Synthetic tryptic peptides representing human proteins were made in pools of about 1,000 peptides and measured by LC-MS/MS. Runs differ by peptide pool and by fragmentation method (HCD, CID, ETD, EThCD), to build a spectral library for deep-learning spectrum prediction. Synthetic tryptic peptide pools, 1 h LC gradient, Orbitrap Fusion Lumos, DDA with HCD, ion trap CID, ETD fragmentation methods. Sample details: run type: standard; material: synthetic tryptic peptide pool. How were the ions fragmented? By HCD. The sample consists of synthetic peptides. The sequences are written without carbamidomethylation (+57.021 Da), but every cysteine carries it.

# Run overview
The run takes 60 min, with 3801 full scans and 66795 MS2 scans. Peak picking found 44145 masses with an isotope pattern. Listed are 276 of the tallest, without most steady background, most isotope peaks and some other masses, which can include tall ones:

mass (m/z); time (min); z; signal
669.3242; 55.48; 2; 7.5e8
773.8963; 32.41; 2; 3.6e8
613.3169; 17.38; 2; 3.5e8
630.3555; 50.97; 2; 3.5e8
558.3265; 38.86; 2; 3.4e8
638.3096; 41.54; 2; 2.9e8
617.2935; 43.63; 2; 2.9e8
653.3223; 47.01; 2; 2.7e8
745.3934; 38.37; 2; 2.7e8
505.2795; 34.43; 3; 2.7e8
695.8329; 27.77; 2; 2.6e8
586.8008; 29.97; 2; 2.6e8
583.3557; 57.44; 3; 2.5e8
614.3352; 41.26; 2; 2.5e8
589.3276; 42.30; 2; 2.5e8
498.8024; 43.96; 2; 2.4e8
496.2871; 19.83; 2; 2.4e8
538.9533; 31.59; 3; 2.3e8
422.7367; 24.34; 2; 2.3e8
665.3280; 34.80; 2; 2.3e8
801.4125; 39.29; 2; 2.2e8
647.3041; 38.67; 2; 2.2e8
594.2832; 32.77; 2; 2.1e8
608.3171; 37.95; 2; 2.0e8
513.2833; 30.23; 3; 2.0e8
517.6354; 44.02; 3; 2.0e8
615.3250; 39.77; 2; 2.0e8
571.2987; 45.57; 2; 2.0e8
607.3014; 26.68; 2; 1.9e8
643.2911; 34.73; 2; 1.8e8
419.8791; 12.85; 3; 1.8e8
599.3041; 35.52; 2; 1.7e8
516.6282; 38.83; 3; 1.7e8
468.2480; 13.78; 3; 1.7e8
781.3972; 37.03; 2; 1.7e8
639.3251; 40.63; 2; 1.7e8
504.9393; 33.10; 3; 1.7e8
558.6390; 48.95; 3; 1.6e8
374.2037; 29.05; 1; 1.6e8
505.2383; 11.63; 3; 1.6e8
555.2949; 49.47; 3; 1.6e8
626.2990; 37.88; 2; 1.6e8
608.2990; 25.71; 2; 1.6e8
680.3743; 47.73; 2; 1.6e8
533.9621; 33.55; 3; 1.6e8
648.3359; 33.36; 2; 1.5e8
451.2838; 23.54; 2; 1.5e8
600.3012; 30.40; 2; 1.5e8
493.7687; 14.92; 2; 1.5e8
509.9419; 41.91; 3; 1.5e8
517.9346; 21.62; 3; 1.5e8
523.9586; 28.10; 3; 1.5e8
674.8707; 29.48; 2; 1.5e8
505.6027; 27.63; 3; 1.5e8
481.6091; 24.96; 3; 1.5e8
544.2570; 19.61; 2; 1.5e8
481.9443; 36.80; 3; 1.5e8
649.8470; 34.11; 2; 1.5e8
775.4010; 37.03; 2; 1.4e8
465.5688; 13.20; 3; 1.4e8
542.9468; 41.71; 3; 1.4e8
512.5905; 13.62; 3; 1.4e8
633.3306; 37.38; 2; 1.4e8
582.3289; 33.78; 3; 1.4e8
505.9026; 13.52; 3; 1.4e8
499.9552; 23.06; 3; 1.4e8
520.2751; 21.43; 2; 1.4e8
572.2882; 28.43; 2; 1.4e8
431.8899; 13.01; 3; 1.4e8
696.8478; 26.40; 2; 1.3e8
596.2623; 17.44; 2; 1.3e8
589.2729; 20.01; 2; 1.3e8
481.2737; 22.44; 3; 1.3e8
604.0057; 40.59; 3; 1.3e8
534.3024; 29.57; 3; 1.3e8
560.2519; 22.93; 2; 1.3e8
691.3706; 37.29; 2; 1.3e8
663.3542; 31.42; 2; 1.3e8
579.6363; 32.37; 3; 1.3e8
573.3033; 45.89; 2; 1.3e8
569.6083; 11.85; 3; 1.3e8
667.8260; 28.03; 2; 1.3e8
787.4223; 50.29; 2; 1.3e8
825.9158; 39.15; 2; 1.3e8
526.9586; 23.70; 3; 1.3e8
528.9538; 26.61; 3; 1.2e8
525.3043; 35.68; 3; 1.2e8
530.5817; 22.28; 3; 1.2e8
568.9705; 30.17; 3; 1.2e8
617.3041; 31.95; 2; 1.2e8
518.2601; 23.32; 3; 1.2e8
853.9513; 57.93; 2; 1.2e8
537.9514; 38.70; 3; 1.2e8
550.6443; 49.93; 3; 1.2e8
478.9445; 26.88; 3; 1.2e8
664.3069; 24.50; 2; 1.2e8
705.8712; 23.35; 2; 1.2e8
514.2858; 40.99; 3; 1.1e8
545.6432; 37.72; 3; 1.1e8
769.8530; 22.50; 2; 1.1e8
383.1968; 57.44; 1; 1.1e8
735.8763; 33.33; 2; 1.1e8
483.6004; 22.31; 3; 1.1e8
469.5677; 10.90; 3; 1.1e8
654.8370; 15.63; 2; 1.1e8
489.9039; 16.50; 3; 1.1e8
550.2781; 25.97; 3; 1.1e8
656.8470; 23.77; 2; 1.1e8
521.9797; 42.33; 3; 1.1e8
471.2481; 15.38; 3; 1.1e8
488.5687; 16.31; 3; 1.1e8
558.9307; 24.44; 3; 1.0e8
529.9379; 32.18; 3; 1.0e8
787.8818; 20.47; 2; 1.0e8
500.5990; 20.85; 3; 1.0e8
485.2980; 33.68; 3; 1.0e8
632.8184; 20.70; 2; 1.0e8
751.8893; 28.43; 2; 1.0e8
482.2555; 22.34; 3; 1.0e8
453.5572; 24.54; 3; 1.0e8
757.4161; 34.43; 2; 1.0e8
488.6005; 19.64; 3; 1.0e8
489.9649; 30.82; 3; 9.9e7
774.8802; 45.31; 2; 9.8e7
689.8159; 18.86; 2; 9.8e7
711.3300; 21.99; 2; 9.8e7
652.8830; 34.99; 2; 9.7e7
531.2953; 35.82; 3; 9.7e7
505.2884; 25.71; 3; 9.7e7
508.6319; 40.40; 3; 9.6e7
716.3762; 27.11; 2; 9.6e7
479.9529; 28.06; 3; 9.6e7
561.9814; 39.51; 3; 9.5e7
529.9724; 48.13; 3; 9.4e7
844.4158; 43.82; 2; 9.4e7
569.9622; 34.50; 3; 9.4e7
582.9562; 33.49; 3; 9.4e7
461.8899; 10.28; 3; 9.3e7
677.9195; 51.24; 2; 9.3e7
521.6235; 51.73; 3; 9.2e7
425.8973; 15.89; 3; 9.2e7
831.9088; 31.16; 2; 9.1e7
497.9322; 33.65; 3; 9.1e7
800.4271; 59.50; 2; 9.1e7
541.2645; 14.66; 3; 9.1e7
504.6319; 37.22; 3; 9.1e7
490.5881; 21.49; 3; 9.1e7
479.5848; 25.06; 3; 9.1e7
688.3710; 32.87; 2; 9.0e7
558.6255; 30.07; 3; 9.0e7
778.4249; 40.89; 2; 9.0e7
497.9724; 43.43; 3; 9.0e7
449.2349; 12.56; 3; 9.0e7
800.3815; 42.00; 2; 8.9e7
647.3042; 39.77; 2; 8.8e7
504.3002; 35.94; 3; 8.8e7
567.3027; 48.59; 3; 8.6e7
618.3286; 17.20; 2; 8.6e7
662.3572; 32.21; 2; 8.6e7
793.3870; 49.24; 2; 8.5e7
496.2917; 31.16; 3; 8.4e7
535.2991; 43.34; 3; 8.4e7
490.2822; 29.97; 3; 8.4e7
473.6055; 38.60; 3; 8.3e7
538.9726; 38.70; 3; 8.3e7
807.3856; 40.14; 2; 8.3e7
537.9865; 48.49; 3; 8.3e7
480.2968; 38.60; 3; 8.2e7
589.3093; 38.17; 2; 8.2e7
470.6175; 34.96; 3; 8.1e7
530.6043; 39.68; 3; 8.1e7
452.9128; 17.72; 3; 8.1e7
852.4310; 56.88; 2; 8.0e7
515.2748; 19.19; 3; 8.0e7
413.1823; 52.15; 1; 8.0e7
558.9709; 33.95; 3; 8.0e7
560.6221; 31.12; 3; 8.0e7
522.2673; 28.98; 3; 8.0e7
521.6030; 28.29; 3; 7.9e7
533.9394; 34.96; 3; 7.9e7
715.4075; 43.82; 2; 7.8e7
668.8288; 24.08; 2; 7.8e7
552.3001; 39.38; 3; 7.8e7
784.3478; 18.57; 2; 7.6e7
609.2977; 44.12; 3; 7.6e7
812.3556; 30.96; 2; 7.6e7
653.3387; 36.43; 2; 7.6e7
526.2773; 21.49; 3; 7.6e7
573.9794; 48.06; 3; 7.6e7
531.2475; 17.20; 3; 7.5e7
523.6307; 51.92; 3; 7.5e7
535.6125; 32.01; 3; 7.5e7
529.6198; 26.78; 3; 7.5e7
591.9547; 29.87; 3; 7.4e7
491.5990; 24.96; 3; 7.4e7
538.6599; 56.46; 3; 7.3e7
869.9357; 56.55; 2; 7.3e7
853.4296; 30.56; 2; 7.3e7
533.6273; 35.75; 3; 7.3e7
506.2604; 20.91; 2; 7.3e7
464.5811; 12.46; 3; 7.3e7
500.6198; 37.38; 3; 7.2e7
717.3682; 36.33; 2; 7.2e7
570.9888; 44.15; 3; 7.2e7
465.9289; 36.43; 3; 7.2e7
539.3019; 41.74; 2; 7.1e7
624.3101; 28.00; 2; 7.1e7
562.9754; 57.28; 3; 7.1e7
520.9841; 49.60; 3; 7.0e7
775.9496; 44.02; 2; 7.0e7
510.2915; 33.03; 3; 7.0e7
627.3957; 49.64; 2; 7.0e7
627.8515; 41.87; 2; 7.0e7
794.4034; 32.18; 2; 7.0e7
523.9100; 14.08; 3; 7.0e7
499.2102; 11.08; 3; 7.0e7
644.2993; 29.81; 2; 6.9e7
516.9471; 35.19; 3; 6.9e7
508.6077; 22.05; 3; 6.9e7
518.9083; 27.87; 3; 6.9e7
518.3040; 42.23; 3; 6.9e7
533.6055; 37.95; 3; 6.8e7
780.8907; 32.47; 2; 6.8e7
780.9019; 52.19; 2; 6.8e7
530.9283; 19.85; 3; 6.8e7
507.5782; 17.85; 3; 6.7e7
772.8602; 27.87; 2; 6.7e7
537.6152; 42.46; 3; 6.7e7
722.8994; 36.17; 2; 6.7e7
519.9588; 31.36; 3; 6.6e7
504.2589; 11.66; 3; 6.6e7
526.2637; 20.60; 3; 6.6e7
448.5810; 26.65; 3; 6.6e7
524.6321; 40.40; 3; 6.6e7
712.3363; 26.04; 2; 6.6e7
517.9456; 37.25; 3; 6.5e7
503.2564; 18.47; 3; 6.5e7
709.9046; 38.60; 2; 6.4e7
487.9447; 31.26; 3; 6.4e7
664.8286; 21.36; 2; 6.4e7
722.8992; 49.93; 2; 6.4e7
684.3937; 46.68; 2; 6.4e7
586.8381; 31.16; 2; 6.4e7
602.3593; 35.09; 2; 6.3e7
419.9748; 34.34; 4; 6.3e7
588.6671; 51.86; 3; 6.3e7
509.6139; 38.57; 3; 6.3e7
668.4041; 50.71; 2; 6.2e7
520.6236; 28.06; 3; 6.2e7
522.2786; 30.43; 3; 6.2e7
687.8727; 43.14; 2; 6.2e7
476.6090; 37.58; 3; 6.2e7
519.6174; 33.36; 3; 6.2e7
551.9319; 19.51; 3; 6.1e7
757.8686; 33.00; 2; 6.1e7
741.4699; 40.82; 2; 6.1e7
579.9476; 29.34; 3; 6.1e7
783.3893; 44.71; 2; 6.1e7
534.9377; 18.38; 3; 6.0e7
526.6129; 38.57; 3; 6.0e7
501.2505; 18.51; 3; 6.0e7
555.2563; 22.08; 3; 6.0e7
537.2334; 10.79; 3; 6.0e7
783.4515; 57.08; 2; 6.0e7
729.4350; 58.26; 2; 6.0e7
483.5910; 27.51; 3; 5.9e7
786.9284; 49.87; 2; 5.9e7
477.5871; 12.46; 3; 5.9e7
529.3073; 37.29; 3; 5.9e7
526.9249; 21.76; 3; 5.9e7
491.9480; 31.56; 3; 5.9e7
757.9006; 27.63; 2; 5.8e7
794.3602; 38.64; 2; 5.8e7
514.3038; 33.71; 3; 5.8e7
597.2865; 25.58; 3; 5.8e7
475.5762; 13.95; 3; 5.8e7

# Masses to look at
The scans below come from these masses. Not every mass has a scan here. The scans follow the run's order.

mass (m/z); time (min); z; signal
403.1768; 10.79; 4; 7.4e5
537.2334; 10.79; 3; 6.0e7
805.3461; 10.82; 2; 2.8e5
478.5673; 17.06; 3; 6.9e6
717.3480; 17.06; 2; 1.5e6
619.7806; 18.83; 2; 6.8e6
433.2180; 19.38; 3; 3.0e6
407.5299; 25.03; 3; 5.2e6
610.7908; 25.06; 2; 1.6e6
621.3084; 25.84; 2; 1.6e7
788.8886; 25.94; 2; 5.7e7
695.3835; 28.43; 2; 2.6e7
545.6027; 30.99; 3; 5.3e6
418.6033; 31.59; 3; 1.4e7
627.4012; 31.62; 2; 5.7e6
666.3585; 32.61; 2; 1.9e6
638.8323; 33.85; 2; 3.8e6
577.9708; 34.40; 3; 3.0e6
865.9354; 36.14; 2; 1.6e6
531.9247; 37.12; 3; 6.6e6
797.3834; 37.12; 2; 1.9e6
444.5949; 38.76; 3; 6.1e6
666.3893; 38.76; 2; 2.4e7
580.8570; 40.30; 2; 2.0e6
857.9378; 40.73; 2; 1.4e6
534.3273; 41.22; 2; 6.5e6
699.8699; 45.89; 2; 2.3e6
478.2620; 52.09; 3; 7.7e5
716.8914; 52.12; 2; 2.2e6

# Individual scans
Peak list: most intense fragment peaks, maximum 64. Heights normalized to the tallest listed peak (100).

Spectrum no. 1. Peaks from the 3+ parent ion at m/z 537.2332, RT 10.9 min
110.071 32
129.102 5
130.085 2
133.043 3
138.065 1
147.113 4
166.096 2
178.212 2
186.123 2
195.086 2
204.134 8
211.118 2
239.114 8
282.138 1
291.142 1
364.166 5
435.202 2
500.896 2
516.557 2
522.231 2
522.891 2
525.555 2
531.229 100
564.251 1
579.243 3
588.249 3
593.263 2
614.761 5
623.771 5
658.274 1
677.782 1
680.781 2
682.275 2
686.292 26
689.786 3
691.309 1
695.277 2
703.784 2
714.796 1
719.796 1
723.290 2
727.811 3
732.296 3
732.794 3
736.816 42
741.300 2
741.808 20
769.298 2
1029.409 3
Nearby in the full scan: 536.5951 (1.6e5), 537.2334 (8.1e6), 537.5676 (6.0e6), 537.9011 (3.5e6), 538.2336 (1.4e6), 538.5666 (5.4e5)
Hits:
  HTGERPYSCSACGK (0.99)
Annotation: 147.113 -> y1 | 204.134 -> y2 | 364.166 -> y3 | 435.202 -> y4 | 522.231 -> y5 | 769.298 -> y7 | 1029.409 -> y9 | 593.263 -> y10^2 | 686.292 -> y12^2 | 736.816 -> y13^2 | 239.114 -> b2 | 291.142 -> b5^2 | 588.249 -> b10^2 | 623.771 -> b11^2 | 703.784 -> b12^2 | 732.296 -> b13^2 | 129.102 -> y1-H2O | 130.085 -> y1-NH3 | 186.123 -> y2-H2O | 677.782 -> y12-NH3^2 | 727.811 -> y13-H2O^2 | 564.251 -> b5-NH3 | 282.138 -> b5-H2O^2 | 579.243 -> b10-H2O^2 | 614.761 -> b11-H2O^2 | 695.277 -> b12-NH3^2 | 723.290 -> b13-H2O^2 | 211.118 -> a2 | 531.229 -> prec-H2O^3 | 110.071 -> imm. H | 133.043 -> imm. C(cam) | 732.794 -> b13^2 iso1

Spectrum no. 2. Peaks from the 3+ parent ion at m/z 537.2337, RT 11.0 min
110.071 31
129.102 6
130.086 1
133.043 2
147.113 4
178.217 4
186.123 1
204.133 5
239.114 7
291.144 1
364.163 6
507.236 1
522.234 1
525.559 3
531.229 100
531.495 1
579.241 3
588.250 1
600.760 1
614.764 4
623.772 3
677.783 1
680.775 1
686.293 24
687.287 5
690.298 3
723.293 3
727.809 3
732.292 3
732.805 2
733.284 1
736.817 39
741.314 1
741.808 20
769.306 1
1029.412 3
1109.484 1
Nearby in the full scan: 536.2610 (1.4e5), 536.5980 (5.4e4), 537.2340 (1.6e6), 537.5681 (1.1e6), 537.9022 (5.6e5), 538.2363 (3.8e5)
Same precursor as scan 1 and at about the same time. The peaks in common include that scan's y1, y2, y3, y5, y7, y9, y12^2 and y13^2.
Hits:
  HTGERPYSCSACGK (0.99)
Annotation: 147.113 -> y1 | 204.133 -> y2 | 364.163 -> y3 | 522.234 -> y5 | 769.306 -> y7 | 1029.412 -> y9 | 686.293 -> y12^2 | 736.817 -> y13^2 | 239.114 -> b2 | 291.144 -> b5^2 | 588.250 -> b10^2 | 623.772 -> b11^2 | 732.292 -> b13^2 | 129.102 -> y1-H2O | 130.086 -> y1-NH3 | 186.123 -> y2-H2O | 677.783 -> y12-NH3^2 | 727.809 -> y13-H2O^2 | 579.241 -> b10-H2O^2 | 614.764 -> b11-H2O^2 | 723.293 -> b13-H2O^2 | 531.229 -> prec-H2O^3 | 110.071 -> imm. H | 133.043 -> imm. C(cam) | 732.805 -> b13^2 iso1

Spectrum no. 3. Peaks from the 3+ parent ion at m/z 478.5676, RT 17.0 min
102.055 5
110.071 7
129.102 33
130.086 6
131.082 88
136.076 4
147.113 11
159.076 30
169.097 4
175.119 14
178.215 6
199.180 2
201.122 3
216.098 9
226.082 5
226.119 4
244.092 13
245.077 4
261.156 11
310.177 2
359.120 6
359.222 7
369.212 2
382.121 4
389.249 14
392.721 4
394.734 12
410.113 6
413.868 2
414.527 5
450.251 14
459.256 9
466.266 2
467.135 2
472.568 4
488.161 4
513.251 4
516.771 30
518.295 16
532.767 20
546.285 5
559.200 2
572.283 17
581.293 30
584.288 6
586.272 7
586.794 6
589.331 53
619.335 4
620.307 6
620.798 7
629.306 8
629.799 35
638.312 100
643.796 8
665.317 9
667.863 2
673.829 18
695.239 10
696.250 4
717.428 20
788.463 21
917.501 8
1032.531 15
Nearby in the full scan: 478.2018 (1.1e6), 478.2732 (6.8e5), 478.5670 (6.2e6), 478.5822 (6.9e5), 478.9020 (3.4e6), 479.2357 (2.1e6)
Hits:
  SANEDEAKAETIR (0.99)
Annotation: 175.119 -> y1 | 389.249 -> y3 | 518.295 -> y4 | 589.331 -> y5 | 717.428 -> y6 | 788.463 -> y7 | 394.734 -> y7^2 | 917.501 -> y8 | 459.256 -> y8^2 | 1032.531 -> y9 | 516.771 -> y9^2 | 581.293 -> y10^2 | 638.312 -> y11^2 | 673.829 -> y12^2 | 159.076 -> b2 | 450.251 -> y8-H2O^2 | 629.306 -> y11-H2O^2 | 629.799 -> y11-NH3^2 | 665.317 -> y12-NH3^2 | 131.082 -> a2 | 472.568 -> prec-H2O^3 | 216.098 -> int NE-CO | 226.082 -> int NE-H2O | 244.092 -> int NE | 245.077 -> int ED | 359.120 -> int NED | 488.161 -> int NEDE | 102.055 -> imm. E

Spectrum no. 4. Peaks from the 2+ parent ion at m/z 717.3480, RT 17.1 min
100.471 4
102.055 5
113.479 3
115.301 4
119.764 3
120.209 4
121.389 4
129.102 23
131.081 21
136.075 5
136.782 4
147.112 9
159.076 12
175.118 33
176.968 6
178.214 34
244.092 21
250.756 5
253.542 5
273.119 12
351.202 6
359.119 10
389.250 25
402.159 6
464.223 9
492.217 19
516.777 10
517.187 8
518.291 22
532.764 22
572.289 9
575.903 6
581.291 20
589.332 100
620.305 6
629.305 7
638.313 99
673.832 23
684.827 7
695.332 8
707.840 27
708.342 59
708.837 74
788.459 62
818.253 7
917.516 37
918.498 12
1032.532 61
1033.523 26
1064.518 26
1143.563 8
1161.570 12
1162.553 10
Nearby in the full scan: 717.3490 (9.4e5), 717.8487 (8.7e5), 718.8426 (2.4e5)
The same neutral mass as scan 3, at another charge and at about the same time. The peaks in common include scan 3's y5, y7, y8, y9, y9^2, y10^2, y11^2 and y12^2.
Hits:
  SANEDEAKAETIR (0.99)
Annotation: 175.118 -> y1 | 389.250 -> y3 | 518.291 -> y4 | 589.332 -> y5 | 788.459 -> y7 | 917.516 -> y8 | 1032.532 -> y9 | 516.777 -> y9^2 | 1161.570 -> y10 | 581.291 -> y10^2 | 638.313 -> y11^2 | 673.832 -> y12^2 | 159.076 -> b2 | 273.119 -> b3 | 402.159 -> b4 | 517.187 -> b5 | 1143.563 -> y10-H2O | 629.305 -> y11-H2O^2 | 131.081 -> a2 | 708.342 -> prec-H2O^2 | 708.837 -> prec-NH3^2 | 244.092 -> int NE | 359.119 -> int NED | 102.055 -> imm. E | 1033.523 -> y9 iso1

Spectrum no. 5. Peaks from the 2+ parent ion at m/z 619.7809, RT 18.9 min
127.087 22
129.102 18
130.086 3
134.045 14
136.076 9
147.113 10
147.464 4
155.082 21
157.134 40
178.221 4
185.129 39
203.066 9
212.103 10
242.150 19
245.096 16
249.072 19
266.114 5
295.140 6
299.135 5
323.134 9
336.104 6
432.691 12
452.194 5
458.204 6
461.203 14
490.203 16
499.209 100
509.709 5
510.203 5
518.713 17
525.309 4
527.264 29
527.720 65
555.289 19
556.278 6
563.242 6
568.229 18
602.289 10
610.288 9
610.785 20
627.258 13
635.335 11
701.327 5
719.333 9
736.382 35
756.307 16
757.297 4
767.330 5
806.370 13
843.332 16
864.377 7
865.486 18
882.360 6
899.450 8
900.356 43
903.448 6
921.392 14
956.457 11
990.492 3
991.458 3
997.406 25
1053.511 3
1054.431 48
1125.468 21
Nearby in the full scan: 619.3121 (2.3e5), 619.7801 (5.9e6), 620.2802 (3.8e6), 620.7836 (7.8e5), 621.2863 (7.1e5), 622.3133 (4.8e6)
Hits:
  LAGPGSEKYSDD (0.99)
Annotation: 134.045 -> y1 | 249.072 -> y2 | 336.104 -> y3 | 627.258 -> y5 | 756.307 -> y6 | 843.332 -> y7 | 900.356 -> y8 | 997.406 -> y9 | 499.209 -> y9^2 | 1054.431 -> y10 | 527.720 -> y10^2 | 1125.468 -> y11 | 563.242 -> y11^2 | 185.129 -> b2 | 242.150 -> b3 | 990.492 -> b10 | 490.203 -> y9-H2O^2 | 518.713 -> y10-H2O^2 | 157.134 -> a2 | 127.087 -> int GP-CO | 155.082 -> int GP | 203.066 -> int SD | 212.103 -> int GPG | 299.135 -> int GPGS | 136.076 -> imm. Y

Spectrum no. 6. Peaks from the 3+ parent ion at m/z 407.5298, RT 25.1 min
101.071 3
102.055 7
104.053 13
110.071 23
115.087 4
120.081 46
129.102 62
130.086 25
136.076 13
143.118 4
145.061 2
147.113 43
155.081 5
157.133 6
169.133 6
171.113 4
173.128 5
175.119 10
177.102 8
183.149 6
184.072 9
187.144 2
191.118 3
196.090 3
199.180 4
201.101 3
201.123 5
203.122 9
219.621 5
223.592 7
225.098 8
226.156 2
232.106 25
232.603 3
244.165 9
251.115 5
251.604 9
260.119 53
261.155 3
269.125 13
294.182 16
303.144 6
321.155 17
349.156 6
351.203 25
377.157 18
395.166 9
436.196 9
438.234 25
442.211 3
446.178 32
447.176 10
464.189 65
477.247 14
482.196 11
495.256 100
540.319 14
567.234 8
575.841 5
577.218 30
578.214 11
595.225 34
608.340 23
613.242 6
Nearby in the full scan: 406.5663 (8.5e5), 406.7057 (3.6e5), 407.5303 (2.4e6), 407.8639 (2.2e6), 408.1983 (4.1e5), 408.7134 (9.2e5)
Hits:
  EQHSMLGSGFK (0.99)
Annotation: 147.113 -> y1 | 294.182 -> y2 | 351.203 -> y3 | 438.234 -> y4 | 219.621 -> y4^2 | 495.256 -> y5 | 608.340 -> y6 | 395.166 -> b3 | 482.196 -> b4 | 613.242 -> b5 | 129.102 -> y1-H2O | 130.086 -> y1-NH3 | 477.247 -> y5-H2O | 377.157 -> b3-H2O | 595.225 -> b5-H2O | 102.055 -> a1 | 143.118 -> int LG-CO | 145.061 -> int GS | 171.113 -> int LG | 225.098 -> int HS | 349.156 -> int GSGF | 101.071 -> imm. Q | 104.053 -> imm. M | 110.071 -> imm. H | 120.081 -> imm. F

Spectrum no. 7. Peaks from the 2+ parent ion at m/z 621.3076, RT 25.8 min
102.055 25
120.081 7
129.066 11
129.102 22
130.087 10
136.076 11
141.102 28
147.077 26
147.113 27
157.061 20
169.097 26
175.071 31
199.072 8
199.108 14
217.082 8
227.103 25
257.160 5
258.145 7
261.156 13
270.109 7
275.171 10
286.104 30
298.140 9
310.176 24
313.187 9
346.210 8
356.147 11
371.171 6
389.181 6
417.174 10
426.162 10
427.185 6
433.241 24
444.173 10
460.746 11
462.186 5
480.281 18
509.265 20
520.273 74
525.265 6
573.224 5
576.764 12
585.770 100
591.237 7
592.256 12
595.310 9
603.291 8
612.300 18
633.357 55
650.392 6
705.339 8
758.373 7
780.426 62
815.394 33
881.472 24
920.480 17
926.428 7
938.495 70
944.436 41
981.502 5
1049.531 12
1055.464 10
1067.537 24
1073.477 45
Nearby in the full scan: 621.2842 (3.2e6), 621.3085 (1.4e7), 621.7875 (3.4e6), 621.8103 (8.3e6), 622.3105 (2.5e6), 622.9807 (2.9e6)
Hits:
  SSEGTFLSSAQK (0.99)
Annotation: 147.113 -> y1 | 275.171 -> y2 | 346.210 -> y3 | 433.241 -> y4 | 520.273 -> y5 | 633.357 -> y6 | 780.426 -> y7 | 881.472 -> y8 | 938.495 -> y9 | 1067.537 -> y10 | 175.071 -> b2 | 462.186 -> b5 | 129.102 -> y1-H2O | 130.087 -> y1-NH3 | 257.160 -> y2-H2O | 258.145 -> y2-NH3 | 920.480 -> y9-H2O | 460.746 -> y9-H2O^2 | 1049.531 -> y10-H2O | 525.265 -> y10-H2O^2 | 157.061 -> b2-H2O | 286.104 -> b3-H2O | 444.173 -> b5-H2O | 591.237 -> b6-H2O | 147.077 -> a2 | 612.300 -> prec-H2O^2 | 199.072 -> int SE-H2O | 217.082 -> int SE | 261.156 -> int FL | 102.055 -> imm. E | 120.081 -> imm. F

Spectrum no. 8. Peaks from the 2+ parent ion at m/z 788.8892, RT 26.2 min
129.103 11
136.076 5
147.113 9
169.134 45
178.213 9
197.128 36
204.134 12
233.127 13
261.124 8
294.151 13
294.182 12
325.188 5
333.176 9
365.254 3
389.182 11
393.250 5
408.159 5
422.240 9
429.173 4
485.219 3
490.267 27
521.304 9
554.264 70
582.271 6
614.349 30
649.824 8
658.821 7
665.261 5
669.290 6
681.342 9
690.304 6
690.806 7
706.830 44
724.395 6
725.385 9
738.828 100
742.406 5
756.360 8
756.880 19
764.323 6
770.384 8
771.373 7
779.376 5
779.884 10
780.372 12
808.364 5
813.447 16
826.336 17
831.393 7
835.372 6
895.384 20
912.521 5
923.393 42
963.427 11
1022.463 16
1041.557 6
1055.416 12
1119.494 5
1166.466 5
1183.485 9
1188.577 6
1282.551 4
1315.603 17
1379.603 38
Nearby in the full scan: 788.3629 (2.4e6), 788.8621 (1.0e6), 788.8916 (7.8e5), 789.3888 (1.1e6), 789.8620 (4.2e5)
Hits:
  PYQM[Oxidation]EVAQPALEGK (0.99)
Annotation: 147.113 -> y1 | 204.134 -> y2 | 333.176 -> y3 | 614.349 -> y6 | 742.406 -> y7 | 813.447 -> y8 | 912.521 -> y9 | 1041.557 -> y10 | 1188.577 -> y11 | 658.821 -> y12^2 | 261.124 -> b2 | 389.182 -> b3 | 665.261 -> b5 | 764.323 -> b6 | 835.372 -> b7 | 963.427 -> b8 | 129.103 -> y1-H2O | 724.395 -> y7-H2O | 725.385 -> y7-NH3 | 649.824 -> y12-H2O^2 | 771.373 -> b7-CH4SO | 233.127 -> a2 | 756.880 -> prec-CH4SO^2 | 779.884 -> prec-H2O^2 | 780.372 -> prec-NH3^2 | 136.076 -> imm. Y

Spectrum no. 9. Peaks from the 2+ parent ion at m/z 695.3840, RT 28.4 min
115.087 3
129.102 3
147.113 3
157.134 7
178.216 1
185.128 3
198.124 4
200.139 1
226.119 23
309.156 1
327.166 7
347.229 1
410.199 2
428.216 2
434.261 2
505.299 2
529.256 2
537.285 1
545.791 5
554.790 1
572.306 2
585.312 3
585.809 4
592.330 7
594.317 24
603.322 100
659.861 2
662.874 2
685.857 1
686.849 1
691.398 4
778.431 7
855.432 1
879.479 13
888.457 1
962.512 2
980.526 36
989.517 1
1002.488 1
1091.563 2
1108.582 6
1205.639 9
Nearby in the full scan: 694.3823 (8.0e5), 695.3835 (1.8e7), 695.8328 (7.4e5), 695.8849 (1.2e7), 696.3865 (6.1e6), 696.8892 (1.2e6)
Hits:
  ALPQTTSVSASSLK (0.99)
Annotation: 147.113 -> y1 | 347.229 -> y3 | 434.261 -> y4 | 505.299 -> y5 | 592.330 -> y6 | 691.398 -> y7 | 778.431 -> y8 | 879.479 -> y9 | 980.526 -> y10 | 1108.582 -> y11 | 1205.639 -> y12 | 603.322 -> y12^2 | 659.861 -> y13^2 | 185.128 -> b2 | 129.102 -> y1-H2O | 962.512 -> y10-H2O | 1091.563 -> y11-NH3 | 545.791 -> y11-H2O^2 | 157.134 -> a2 | 198.124 -> int PQ-CO | 226.119 -> int PQ | 309.156 -> int PQT-H2O | 327.166 -> int PQT | 428.216 -> int PQTT

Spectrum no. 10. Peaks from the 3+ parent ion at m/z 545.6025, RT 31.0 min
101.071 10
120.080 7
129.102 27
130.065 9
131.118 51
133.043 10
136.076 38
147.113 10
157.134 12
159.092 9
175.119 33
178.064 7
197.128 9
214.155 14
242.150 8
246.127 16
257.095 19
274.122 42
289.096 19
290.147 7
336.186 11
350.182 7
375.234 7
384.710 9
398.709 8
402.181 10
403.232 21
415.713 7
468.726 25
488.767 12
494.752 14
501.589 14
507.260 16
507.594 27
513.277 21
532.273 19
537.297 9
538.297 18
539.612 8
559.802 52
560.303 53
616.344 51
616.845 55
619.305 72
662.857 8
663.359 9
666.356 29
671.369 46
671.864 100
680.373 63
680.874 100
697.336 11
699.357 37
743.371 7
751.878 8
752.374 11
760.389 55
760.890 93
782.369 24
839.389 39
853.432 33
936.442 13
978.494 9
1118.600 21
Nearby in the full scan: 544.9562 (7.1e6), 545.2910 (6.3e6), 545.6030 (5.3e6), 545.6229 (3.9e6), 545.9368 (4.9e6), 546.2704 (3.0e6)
Hits:
  LQRDWPGYSEIDR (0.99)
Annotation: 175.119 -> y1 | 290.147 -> y2 | 403.232 -> y3 | 532.273 -> y4 | 619.305 -> y5 | 782.369 -> y6 | 839.389 -> y7 | 936.442 -> y8 | 468.726 -> y8^2 | 697.336 -> y11^2 | 242.150 -> b2 | 513.277 -> b4 | 699.357 -> b5 | 350.182 -> b5^2 | 398.709 -> b6^2 | 853.432 -> b7 | 214.155 -> a2 | 671.369 -> a5 | 101.071 -> imm. Q | 136.076 -> imm. Y | 159.092 -> imm. W

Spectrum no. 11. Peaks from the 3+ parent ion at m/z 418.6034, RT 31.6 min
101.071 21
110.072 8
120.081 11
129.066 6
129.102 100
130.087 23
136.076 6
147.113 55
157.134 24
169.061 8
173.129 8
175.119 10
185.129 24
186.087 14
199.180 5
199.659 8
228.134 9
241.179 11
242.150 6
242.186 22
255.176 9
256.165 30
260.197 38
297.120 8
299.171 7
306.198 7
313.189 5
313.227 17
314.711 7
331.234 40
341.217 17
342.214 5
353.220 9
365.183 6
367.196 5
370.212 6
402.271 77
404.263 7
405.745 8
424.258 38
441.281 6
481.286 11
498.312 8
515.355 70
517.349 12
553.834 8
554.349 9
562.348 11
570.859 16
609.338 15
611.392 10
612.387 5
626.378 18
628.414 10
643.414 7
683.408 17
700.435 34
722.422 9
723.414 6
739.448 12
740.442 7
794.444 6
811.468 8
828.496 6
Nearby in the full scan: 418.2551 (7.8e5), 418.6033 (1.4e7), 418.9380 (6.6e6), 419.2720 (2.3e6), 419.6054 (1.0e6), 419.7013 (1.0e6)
Hits:
  IKALQGQLAALK (0.99)
Annotation: 147.113 -> y1 | 260.197 -> y2 | 331.234 -> y3 | 402.271 -> y4 | 515.355 -> y5 | 643.414 -> y6 | 700.435 -> y7 | 828.496 -> y8 | 570.859 -> y11^2 | 242.186 -> b2 | 313.227 -> b3 | 611.392 -> b6 | 306.198 -> b6^2 | 739.448 -> b7 | 129.102 -> y1-H2O | 130.087 -> y1-NH3 | 683.408 -> y7-NH3 | 811.468 -> y8-NH3 | 562.348 -> y11-NH3^2 | 722.422 -> b7-NH3 | 157.134 -> int AL-CO | 185.129 -> int AL | 186.087 -> int QG | 242.150 -> int LQ | 256.165 -> int LAA | 299.171 -> int LQG | 313.189 -> int ALQ | 370.212 -> int ALQG | 441.281 -> int KALQ | 101.071 -> imm. Q | 612.387 -> b6 iso1 | 723.414 -> b7-NH3 iso1 | 740.442 -> b7 iso1

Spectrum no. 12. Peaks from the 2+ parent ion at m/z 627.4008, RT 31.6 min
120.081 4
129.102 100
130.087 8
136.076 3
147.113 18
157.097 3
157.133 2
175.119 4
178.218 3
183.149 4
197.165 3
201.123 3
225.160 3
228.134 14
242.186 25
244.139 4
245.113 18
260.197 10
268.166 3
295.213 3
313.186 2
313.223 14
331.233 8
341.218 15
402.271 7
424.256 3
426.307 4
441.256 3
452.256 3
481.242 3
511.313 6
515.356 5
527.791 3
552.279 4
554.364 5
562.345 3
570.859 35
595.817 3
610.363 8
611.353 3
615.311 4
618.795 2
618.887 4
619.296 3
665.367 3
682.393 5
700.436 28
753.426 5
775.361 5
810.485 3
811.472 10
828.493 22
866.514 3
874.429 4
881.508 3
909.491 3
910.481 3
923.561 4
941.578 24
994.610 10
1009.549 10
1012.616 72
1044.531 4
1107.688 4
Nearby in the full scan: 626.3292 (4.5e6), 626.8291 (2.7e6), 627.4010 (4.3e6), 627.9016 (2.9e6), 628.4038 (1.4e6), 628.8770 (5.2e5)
The same neutral mass as scan 11, at another charge and at about the same time. Shared peaks include that scan's y1, y2, y3, y4, y5, y7, y8 and y11^2.
Hits:
  IKALQGQLAALK (0.99)
Annotation: 147.113 -> y1 | 260.197 -> y2 | 331.233 -> y3 | 402.271 -> y4 | 515.356 -> y5 | 700.436 -> y7 | 828.493 -> y8 | 941.578 -> y9 | 1012.616 -> y10 | 570.859 -> y11^2 | 242.186 -> b2 | 313.223 -> b3 | 426.307 -> b4 | 554.364 -> b5 | 923.561 -> b9 | 994.610 -> b10 | 1107.688 -> b11 | 129.102 -> y1-H2O | 130.087 -> y1-NH3 | 811.472 -> y8-NH3 | 562.345 -> y11-NH3^2 | 225.160 -> b2-NH3 | 295.213 -> b3-H2O | 618.887 -> prec-NH3^2 | 313.186 -> int ALQ

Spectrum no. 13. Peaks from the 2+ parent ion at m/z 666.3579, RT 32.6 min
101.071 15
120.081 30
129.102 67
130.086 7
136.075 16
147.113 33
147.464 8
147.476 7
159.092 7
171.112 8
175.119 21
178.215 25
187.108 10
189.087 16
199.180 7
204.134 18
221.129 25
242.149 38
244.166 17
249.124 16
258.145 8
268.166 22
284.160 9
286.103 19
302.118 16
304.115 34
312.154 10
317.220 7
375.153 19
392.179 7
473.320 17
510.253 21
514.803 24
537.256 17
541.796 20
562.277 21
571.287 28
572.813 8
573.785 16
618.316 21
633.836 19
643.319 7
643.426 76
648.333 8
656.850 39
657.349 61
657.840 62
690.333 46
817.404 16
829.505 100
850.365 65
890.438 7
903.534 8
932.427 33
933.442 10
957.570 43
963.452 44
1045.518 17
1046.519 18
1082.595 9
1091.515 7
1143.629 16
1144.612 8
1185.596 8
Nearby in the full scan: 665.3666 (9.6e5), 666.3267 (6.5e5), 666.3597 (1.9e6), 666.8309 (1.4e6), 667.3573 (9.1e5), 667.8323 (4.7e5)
Hits:
  STDAQWGIRLGK (0.99)
Annotation: 147.113 -> y1 | 204.134 -> y2 | 317.220 -> y3 | 473.320 -> y4 | 643.426 -> y6 | 829.505 -> y7 | 957.570 -> y8 | 514.803 -> y9^2 | 1143.629 -> y10 | 189.087 -> b2 | 304.115 -> b3 | 375.153 -> b4 | 1185.596 -> b11 | 129.102 -> y1-H2O | 130.086 -> y1-NH3 | 187.108 -> y2-NH3 | 286.103 -> b3-H2O | 657.349 -> prec-H2O^2 | 657.840 -> prec-NH3^2 | 101.071 -> imm. Q | 159.092 -> imm. W

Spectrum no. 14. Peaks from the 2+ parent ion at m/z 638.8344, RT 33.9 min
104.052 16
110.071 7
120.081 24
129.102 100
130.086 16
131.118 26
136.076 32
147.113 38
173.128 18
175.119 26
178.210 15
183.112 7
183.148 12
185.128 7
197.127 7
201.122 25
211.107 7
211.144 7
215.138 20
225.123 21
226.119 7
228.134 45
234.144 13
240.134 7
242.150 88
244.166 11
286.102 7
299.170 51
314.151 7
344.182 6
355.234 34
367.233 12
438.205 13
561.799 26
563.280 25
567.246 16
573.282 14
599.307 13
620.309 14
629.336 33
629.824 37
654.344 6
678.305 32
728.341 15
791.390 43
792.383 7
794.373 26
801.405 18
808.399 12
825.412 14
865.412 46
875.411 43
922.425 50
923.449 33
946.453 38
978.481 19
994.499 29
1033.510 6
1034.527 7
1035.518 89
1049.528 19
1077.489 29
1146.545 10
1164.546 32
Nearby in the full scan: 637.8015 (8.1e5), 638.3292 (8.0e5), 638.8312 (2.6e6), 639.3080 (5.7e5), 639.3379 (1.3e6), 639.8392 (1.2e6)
Hits:
  LQLMIDSQNSK (0.99)
Annotation: 147.113 -> y1 | 234.144 -> y2 | 563.280 -> y5 | 678.305 -> y6 | 791.390 -> y7 | 922.425 -> y8 | 1035.518 -> y9 | 242.150 -> b2 | 355.234 -> b3 | 129.102 -> y1-H2O | 130.086 -> y1-NH3 | 1146.545 -> y10-NH3 | 573.282 -> y10-H2O^2 | 225.123 -> b2-NH3 | 629.824 -> prec-H2O^2 | 104.052 -> imm. M | 792.383 -> y7 iso1

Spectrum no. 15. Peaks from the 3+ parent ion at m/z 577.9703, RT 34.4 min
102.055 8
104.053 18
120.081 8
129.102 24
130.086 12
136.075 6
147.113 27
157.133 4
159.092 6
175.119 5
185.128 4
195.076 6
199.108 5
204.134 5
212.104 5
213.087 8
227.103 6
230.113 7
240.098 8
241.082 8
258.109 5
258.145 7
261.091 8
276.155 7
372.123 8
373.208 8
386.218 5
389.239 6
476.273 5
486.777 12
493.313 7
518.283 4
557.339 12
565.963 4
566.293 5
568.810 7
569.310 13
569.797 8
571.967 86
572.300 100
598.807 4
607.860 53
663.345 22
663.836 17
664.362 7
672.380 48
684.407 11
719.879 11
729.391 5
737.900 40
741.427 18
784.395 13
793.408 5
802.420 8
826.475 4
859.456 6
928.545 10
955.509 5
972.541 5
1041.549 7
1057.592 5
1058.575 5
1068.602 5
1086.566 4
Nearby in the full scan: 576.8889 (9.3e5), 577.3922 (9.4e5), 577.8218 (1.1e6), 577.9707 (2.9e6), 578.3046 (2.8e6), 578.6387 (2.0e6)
Hits:
  QEMETQVRVLELEK (0.99)
Annotation: 147.113 -> y1 | 276.155 -> y2 | 389.239 -> y3 | 518.283 -> y4 | 557.339 -> y9^2 | 607.860 -> y10^2 | 672.380 -> y11^2 | 737.900 -> y12^2 | 802.420 -> y13^2 | 258.109 -> b2 | 793.408 -> b13^2 | 129.102 -> y1-H2O | 130.086 -> y1-NH3 | 258.145 -> y2-H2O | 729.391 -> y12-NH3^2 | 240.098 -> b2-H2O | 241.082 -> b2-NH3 | 372.123 -> b3-NH3 | 598.807 -> b10-H2O^2 | 719.879 -> b12-H2O^2 | 784.395 -> b13-H2O^2 | 230.113 -> a2 | 571.967 -> prec-H2O^3 | 572.300 -> prec-NH3^3 | 261.091 -> int EM | 102.055 -> imm. E | 104.053 -> imm. M

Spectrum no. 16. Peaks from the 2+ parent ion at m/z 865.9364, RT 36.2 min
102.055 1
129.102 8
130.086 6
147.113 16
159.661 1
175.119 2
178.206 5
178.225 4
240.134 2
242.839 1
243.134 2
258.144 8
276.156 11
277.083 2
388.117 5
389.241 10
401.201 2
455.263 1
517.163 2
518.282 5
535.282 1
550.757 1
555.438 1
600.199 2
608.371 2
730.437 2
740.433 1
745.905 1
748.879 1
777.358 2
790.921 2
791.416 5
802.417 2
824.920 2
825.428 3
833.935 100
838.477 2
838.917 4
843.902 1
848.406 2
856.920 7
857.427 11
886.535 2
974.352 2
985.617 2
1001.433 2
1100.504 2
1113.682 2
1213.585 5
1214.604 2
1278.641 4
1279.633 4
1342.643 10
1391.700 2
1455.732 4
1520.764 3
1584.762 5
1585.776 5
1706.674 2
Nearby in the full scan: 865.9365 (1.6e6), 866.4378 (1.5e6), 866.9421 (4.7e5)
Compared with scan 15, the neutral mass is about 1.03 Da lighter. Shared peaks include that scan's y1, y2, y3 and y4.
Hits:
  [Gln->pyro-Glu]-QEM[Oxidation]ETQVRVLELEK (0.99)
Annotation: 147.113 -> y1 | 276.156 -> y2 | 389.241 -> y3 | 518.282 -> y4 | 730.437 -> y6 | 886.535 -> y7 | 985.617 -> y8 | 1113.682 -> y9 | 745.905 -> y12^2 | 388.117 -> b3 | 517.163 -> b4 | 1001.433 -> b8 | 1100.504 -> b9 | 550.757 -> b9^2 | 1213.585 -> b10 | 1342.643 -> b11 | 1455.732 -> b12 | 1584.762 -> b13 | 129.102 -> y1-H2O | 130.086 -> y1-NH3 | 258.144 -> y2-H2O | 600.199 -> b5-H2O | 1278.641 -> b11-CH4SO | 1520.764 -> b13-CH4SO | 833.935 -> prec-CH4SO^2 | 856.920 -> prec-H2O^2 | 857.427 -> prec-NH3^2 | 102.055 -> imm. E | 1214.604 -> b10 iso1 | 1279.633 -> b11-CH4SO iso1 | 1585.776 -> b13 iso1

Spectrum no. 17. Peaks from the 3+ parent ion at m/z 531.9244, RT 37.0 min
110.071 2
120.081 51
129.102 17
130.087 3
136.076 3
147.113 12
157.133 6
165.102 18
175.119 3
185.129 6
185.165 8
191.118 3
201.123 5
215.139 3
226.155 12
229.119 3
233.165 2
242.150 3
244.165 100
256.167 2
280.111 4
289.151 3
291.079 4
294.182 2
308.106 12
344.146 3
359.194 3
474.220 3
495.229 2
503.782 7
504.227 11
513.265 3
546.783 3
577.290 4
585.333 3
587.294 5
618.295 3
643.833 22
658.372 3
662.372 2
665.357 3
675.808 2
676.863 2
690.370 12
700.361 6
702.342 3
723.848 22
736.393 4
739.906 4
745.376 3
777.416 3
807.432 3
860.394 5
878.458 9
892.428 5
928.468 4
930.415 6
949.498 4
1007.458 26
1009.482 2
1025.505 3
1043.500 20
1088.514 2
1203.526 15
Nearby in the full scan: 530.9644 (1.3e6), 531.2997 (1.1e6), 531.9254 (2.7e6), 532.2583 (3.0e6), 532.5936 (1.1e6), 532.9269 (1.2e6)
Hits:
  FCIRISDDIDDPK (0.99)
Annotation: 147.113 -> y1 | 244.165 -> y2 | 359.194 -> y3 | 474.220 -> y4 | 587.294 -> y5 | 702.342 -> y6 | 643.833 -> y11^2 | 723.848 -> y12^2 | 308.106 -> b2 | 577.290 -> b4 | 289.151 -> b4^2 | 690.370 -> b5 | 777.416 -> b6 | 892.428 -> b7 | 1007.458 -> b8 | 504.227 -> b8^2 | 618.295 -> b10^2 | 675.808 -> b11^2 | 129.102 -> y1-H2O | 130.087 -> y1-NH3 | 226.155 -> y2-H2O | 495.229 -> b8-H2O^2 | 280.111 -> a2 | 662.372 -> a5 | 201.123 -> int IS | 229.119 -> int DI | 344.146 -> int DDI | 120.081 -> imm. F

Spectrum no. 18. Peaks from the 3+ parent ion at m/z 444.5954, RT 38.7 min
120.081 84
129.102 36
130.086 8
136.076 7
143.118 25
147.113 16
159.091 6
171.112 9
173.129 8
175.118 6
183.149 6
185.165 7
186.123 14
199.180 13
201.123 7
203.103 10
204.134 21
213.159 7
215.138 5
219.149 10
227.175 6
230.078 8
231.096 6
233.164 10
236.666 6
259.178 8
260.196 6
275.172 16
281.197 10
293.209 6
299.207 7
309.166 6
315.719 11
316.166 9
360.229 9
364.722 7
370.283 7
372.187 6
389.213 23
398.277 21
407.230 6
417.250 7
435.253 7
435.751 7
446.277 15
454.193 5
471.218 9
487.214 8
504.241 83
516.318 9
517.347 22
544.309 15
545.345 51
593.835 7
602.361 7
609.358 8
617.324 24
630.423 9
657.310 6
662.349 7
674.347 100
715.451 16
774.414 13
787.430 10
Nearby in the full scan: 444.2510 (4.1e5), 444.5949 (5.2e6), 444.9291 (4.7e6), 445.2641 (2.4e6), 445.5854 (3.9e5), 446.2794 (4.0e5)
Hits:
  GKLVFLGLDNAGK (0.99)
Annotation: 147.113 -> y1 | 204.134 -> y2 | 275.172 -> y3 | 389.213 -> y4 | 504.241 -> y5 | 617.324 -> y6 | 309.166 -> y6^2 | 674.347 -> y7 | 787.430 -> y8 | 186.123 -> b2 | 299.207 -> b3 | 398.277 -> b4 | 545.345 -> b5 | 715.451 -> b7 | 129.102 -> y1-H2O | 130.086 -> y1-NH3 | 372.187 -> y4-NH3 | 487.214 -> y5-NH3 | 281.197 -> b3-H2O | 370.283 -> a4 | 517.347 -> a5 | 143.118 -> int LG-CO | 171.112 -> int LG | 185.165 -> int LV-CO | 213.159 -> int LV | 230.078 -> int DN | 360.229 -> int LVF | 417.250 -> int VFLG | 120.081 -> imm. F

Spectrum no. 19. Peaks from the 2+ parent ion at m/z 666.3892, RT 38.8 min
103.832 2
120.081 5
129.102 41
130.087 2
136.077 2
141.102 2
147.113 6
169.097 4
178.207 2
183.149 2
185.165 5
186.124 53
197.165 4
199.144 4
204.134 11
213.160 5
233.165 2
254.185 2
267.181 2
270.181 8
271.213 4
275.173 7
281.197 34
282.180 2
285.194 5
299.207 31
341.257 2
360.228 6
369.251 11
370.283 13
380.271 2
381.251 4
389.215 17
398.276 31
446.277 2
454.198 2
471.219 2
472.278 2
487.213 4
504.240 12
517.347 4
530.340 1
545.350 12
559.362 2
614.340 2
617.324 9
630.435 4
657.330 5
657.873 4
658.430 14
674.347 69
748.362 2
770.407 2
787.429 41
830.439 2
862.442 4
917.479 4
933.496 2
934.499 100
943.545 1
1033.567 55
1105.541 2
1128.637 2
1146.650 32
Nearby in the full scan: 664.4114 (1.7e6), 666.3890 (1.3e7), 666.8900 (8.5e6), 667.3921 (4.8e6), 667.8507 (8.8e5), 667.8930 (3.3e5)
Same neutral mass as scan 18, in a different charge state and at about the same time. Shared peaks include that scan's y1, y2, y3, y4, y5, y6, y7 and y8.
Hits:
  GKLVFLGLDNAGK (0.99)
Annotation: 147.113 -> y1 | 204.134 -> y2 | 275.173 -> y3 | 389.215 -> y4 | 504.240 -> y5 | 617.324 -> y6 | 674.347 -> y7 | 787.429 -> y8 | 934.499 -> y9 | 1033.567 -> y10 | 1146.650 -> y11 | 186.124 -> b2 | 299.207 -> b3 | 398.276 -> b4 | 545.350 -> b5 | 658.430 -> b6 | 472.278 -> b9^2 | 1128.637 -> b11 | 129.102 -> y1-H2O | 130.087 -> y1-NH3 | 487.213 -> y5-NH3 | 770.407 -> y8-NH3 | 917.479 -> y9-NH3 | 169.097 -> b2-NH3 | 281.197 -> b3-H2O | 282.180 -> b3-NH3 | 380.271 -> b4-H2O | 381.251 -> b4-NH3 | 271.213 -> a3 | 370.283 -> a4 | 517.347 -> a5 | 630.435 -> a6 | 657.873 -> prec-NH3^2 | 185.165 -> int LV-CO | 213.160 -> int LV | 341.257 -> int KLV | 360.228 -> int LVF | 120.081 -> imm. F

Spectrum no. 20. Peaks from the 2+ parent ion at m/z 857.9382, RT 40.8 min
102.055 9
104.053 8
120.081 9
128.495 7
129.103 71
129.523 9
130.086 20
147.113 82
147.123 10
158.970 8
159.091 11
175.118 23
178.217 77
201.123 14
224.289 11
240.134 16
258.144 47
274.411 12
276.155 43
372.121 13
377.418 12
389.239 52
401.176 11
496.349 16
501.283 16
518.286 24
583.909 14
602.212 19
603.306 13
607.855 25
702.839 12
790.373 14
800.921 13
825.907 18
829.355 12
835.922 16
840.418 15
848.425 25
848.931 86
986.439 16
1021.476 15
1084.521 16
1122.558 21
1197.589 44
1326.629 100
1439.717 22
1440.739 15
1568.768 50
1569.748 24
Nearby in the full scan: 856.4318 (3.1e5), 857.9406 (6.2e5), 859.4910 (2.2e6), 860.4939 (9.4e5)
Relative to scan 16, the neutral mass is about 16.00 Da lighter. Shared peaks include that scan's y1, y2, y3 and y4. Shifted by that mass: that scan's b3 to 372.121, b9 to 1084.521, b10 to 1197.589, b11 to 1326.629, b12 to 1439.717.
Hits:
  [Gln->pyro-Glu]-QEMETQVRVLELEK (0.99)
Annotation: 147.113 -> y1 | 276.155 -> y2 | 389.239 -> y3 | 518.286 -> y4 | 607.855 -> y10^2 | 372.121 -> b3 | 602.212 -> b5 | 1084.521 -> b9 | 1197.589 -> b10 | 1326.629 -> b11 | 1439.717 -> b12 | 1568.768 -> b13 | 129.103 -> y1-H2O | 130.086 -> y1-NH3 | 258.144 -> y2-H2O | 848.931 -> prec-H2O^2 | 102.055 -> imm. E | 104.053 -> imm. M | 1440.739 -> b12 iso1 | 1569.748 -> b13 iso1

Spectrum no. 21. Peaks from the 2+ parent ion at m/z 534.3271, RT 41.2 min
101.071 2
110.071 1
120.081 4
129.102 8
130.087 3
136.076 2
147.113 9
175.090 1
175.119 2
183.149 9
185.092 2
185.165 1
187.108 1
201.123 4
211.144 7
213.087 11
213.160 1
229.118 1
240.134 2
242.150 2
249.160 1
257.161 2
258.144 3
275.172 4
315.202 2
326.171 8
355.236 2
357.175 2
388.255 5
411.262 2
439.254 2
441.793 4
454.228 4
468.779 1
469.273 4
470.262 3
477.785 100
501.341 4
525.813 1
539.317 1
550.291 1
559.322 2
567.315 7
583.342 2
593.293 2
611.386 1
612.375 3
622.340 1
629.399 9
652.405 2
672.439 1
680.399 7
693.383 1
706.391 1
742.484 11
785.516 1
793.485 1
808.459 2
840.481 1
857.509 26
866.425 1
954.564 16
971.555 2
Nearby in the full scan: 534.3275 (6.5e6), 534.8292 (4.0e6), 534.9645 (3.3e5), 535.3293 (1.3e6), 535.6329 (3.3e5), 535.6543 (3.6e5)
Hits:
  LPDIQLLQK (0.99)
Annotation: 147.113 -> y1 | 275.172 -> y2 | 388.255 -> y3 | 501.341 -> y4 | 629.399 -> y5 | 315.202 -> y5^2 | 742.484 -> y6 | 857.509 -> y7 | 954.564 -> y8 | 477.785 -> y8^2 | 211.144 -> b2 | 326.171 -> b3 | 439.254 -> b4 | 567.315 -> b5 | 680.399 -> b6 | 793.485 -> b7 | 129.102 -> y1-H2O | 130.087 -> y1-NH3 | 257.161 -> y2-H2O | 258.144 -> y2-NH3 | 612.375 -> y5-NH3 | 840.481 -> y7-NH3 | 468.779 -> y8-H2O^2 | 469.273 -> y8-NH3^2 | 550.291 -> b5-NH3 | 183.149 -> a2 | 411.262 -> a4 | 539.317 -> a5 | 652.405 -> a6 | 525.813 -> prec-NH3^2 | 185.092 -> int PD-CO | 201.123 -> int DI-CO | 213.087 -> int PD | 229.118 -> int DI | 242.150 -> int IQ | 355.236 -> int IQL | 357.175 -> int DIQ | 454.228 -> int PDIQ | 470.262 -> int DIQL | 101.071 -> imm. Q

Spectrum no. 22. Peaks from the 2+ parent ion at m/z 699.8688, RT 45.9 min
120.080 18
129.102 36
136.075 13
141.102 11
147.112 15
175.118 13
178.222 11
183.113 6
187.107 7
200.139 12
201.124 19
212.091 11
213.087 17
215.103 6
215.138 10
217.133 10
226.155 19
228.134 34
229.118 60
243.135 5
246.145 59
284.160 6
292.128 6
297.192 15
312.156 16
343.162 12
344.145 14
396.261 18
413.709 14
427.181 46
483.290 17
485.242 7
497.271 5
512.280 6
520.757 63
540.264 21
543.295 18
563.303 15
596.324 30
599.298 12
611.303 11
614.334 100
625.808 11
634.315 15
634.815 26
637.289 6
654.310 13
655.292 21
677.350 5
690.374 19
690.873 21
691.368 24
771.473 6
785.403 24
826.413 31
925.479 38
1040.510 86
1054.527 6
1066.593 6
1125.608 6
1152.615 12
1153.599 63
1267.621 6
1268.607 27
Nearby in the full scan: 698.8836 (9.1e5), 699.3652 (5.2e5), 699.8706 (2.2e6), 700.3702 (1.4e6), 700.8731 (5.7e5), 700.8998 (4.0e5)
Hits:
  APKVSMPDVDLNL (0.99)
Annotation: 246.145 -> y2 | 785.403 -> y7 | 297.192 -> b3 | 396.261 -> b4 | 483.290 -> b5 | 614.334 -> b6 | 826.413 -> b8 | 413.709 -> b8^2 | 925.479 -> b9 | 1040.510 -> b10 | 520.757 -> b10^2 | 1153.599 -> b11 | 1267.621 -> b12 | 634.315 -> b12^2 | 228.134 -> y2-H2O | 229.118 -> y2-NH3 | 596.324 -> b6-H2O | 625.808 -> b12-NH3^2 | 141.102 -> a2 | 1125.608 -> a11 | 690.873 -> prec-H2O^2 | 187.107 -> int VS | 213.087 -> int PD | 215.103 -> int DV | 226.155 -> int PK | 312.156 -> int PDV | 343.162 -> int DLN | 427.181 -> int PDVD | 540.264 -> int PDVDL | 543.295 -> int PKVSM | 654.310 -> int PDVDLN | 691.368 -> prec-H2O^2 iso1

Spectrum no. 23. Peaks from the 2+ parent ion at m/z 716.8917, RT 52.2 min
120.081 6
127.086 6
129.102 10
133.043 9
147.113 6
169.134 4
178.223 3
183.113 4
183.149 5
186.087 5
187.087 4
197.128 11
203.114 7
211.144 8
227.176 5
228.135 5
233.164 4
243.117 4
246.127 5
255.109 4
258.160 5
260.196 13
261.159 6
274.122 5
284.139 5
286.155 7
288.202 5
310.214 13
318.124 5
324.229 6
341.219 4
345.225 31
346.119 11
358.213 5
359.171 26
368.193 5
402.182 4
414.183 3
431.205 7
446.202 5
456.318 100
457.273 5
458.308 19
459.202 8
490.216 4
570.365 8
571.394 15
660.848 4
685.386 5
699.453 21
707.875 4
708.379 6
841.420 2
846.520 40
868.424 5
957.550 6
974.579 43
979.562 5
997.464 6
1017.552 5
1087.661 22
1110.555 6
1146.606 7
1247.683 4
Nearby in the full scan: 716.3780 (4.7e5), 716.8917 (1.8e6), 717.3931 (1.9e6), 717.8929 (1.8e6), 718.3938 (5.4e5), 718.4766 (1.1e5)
Hits:
  GGACLQFQLLGRL (0.99)
Annotation: 288.202 -> y2 | 345.225 -> y3 | 458.308 -> y4 | 571.394 -> y5 | 699.453 -> y6 | 846.520 -> y7 | 974.579 -> y8 | 1087.661 -> y9 | 1247.683 -> y10 | 186.087 -> b3 | 346.119 -> b4 | 459.202 -> b5 | 957.550 -> y8-NH3 | 318.124 -> a4 | 431.205 -> a5 | 708.379 -> prec-NH3^2 | 402.182 -> int CLQ | 120.081 -> imm. F | 133.043 -> imm. C(cam)

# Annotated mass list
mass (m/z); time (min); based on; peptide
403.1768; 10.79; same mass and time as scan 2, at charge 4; HTGERPYSCSACGK
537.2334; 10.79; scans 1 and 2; HTGERPYSCSACGK
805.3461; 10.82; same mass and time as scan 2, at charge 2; HTGERPYSCSACGK
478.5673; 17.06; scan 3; SANEDEAKAETIR
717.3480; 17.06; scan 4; SANEDEAKAETIR
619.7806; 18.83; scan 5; LAGPGSEKYSDD
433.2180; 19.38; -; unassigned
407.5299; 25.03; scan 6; EQHSMLGSGFK
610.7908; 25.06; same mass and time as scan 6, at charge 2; EQHSMLGSGFK
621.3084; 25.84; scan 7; SSEGTFLSSAQK
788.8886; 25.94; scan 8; PYQM[Oxidation]EVAQPALEGK
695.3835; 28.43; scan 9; ALPQTTSVSASSLK
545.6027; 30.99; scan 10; LQRDWPGYSEIDR
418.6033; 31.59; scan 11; IKALQGQLAALK
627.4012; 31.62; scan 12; IKALQGQLAALK
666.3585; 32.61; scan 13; STDAQWGIRLGK
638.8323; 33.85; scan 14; LQLMIDSQNSK
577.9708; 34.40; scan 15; QEMETQVRVLELEK
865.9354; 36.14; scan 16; [Gln->pyro-Glu]-QEM[Oxidation]ETQVRVLELEK
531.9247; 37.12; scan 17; FCIRISDDIDDPK
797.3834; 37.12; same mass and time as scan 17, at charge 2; FCIRISDDIDDPK
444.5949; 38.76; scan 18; GKLVFLGLDNAGK
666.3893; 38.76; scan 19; GKLVFLGLDNAGK
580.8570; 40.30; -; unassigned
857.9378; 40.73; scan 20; [Gln->pyro-Glu]-QEMETQVRVLELEK
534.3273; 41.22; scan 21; LPDIQLLQK
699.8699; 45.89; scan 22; APKVSMPDVDLNL
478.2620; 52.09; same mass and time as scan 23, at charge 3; GGACLQFQLLGRL
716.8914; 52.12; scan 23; GGACLQFQLLGRL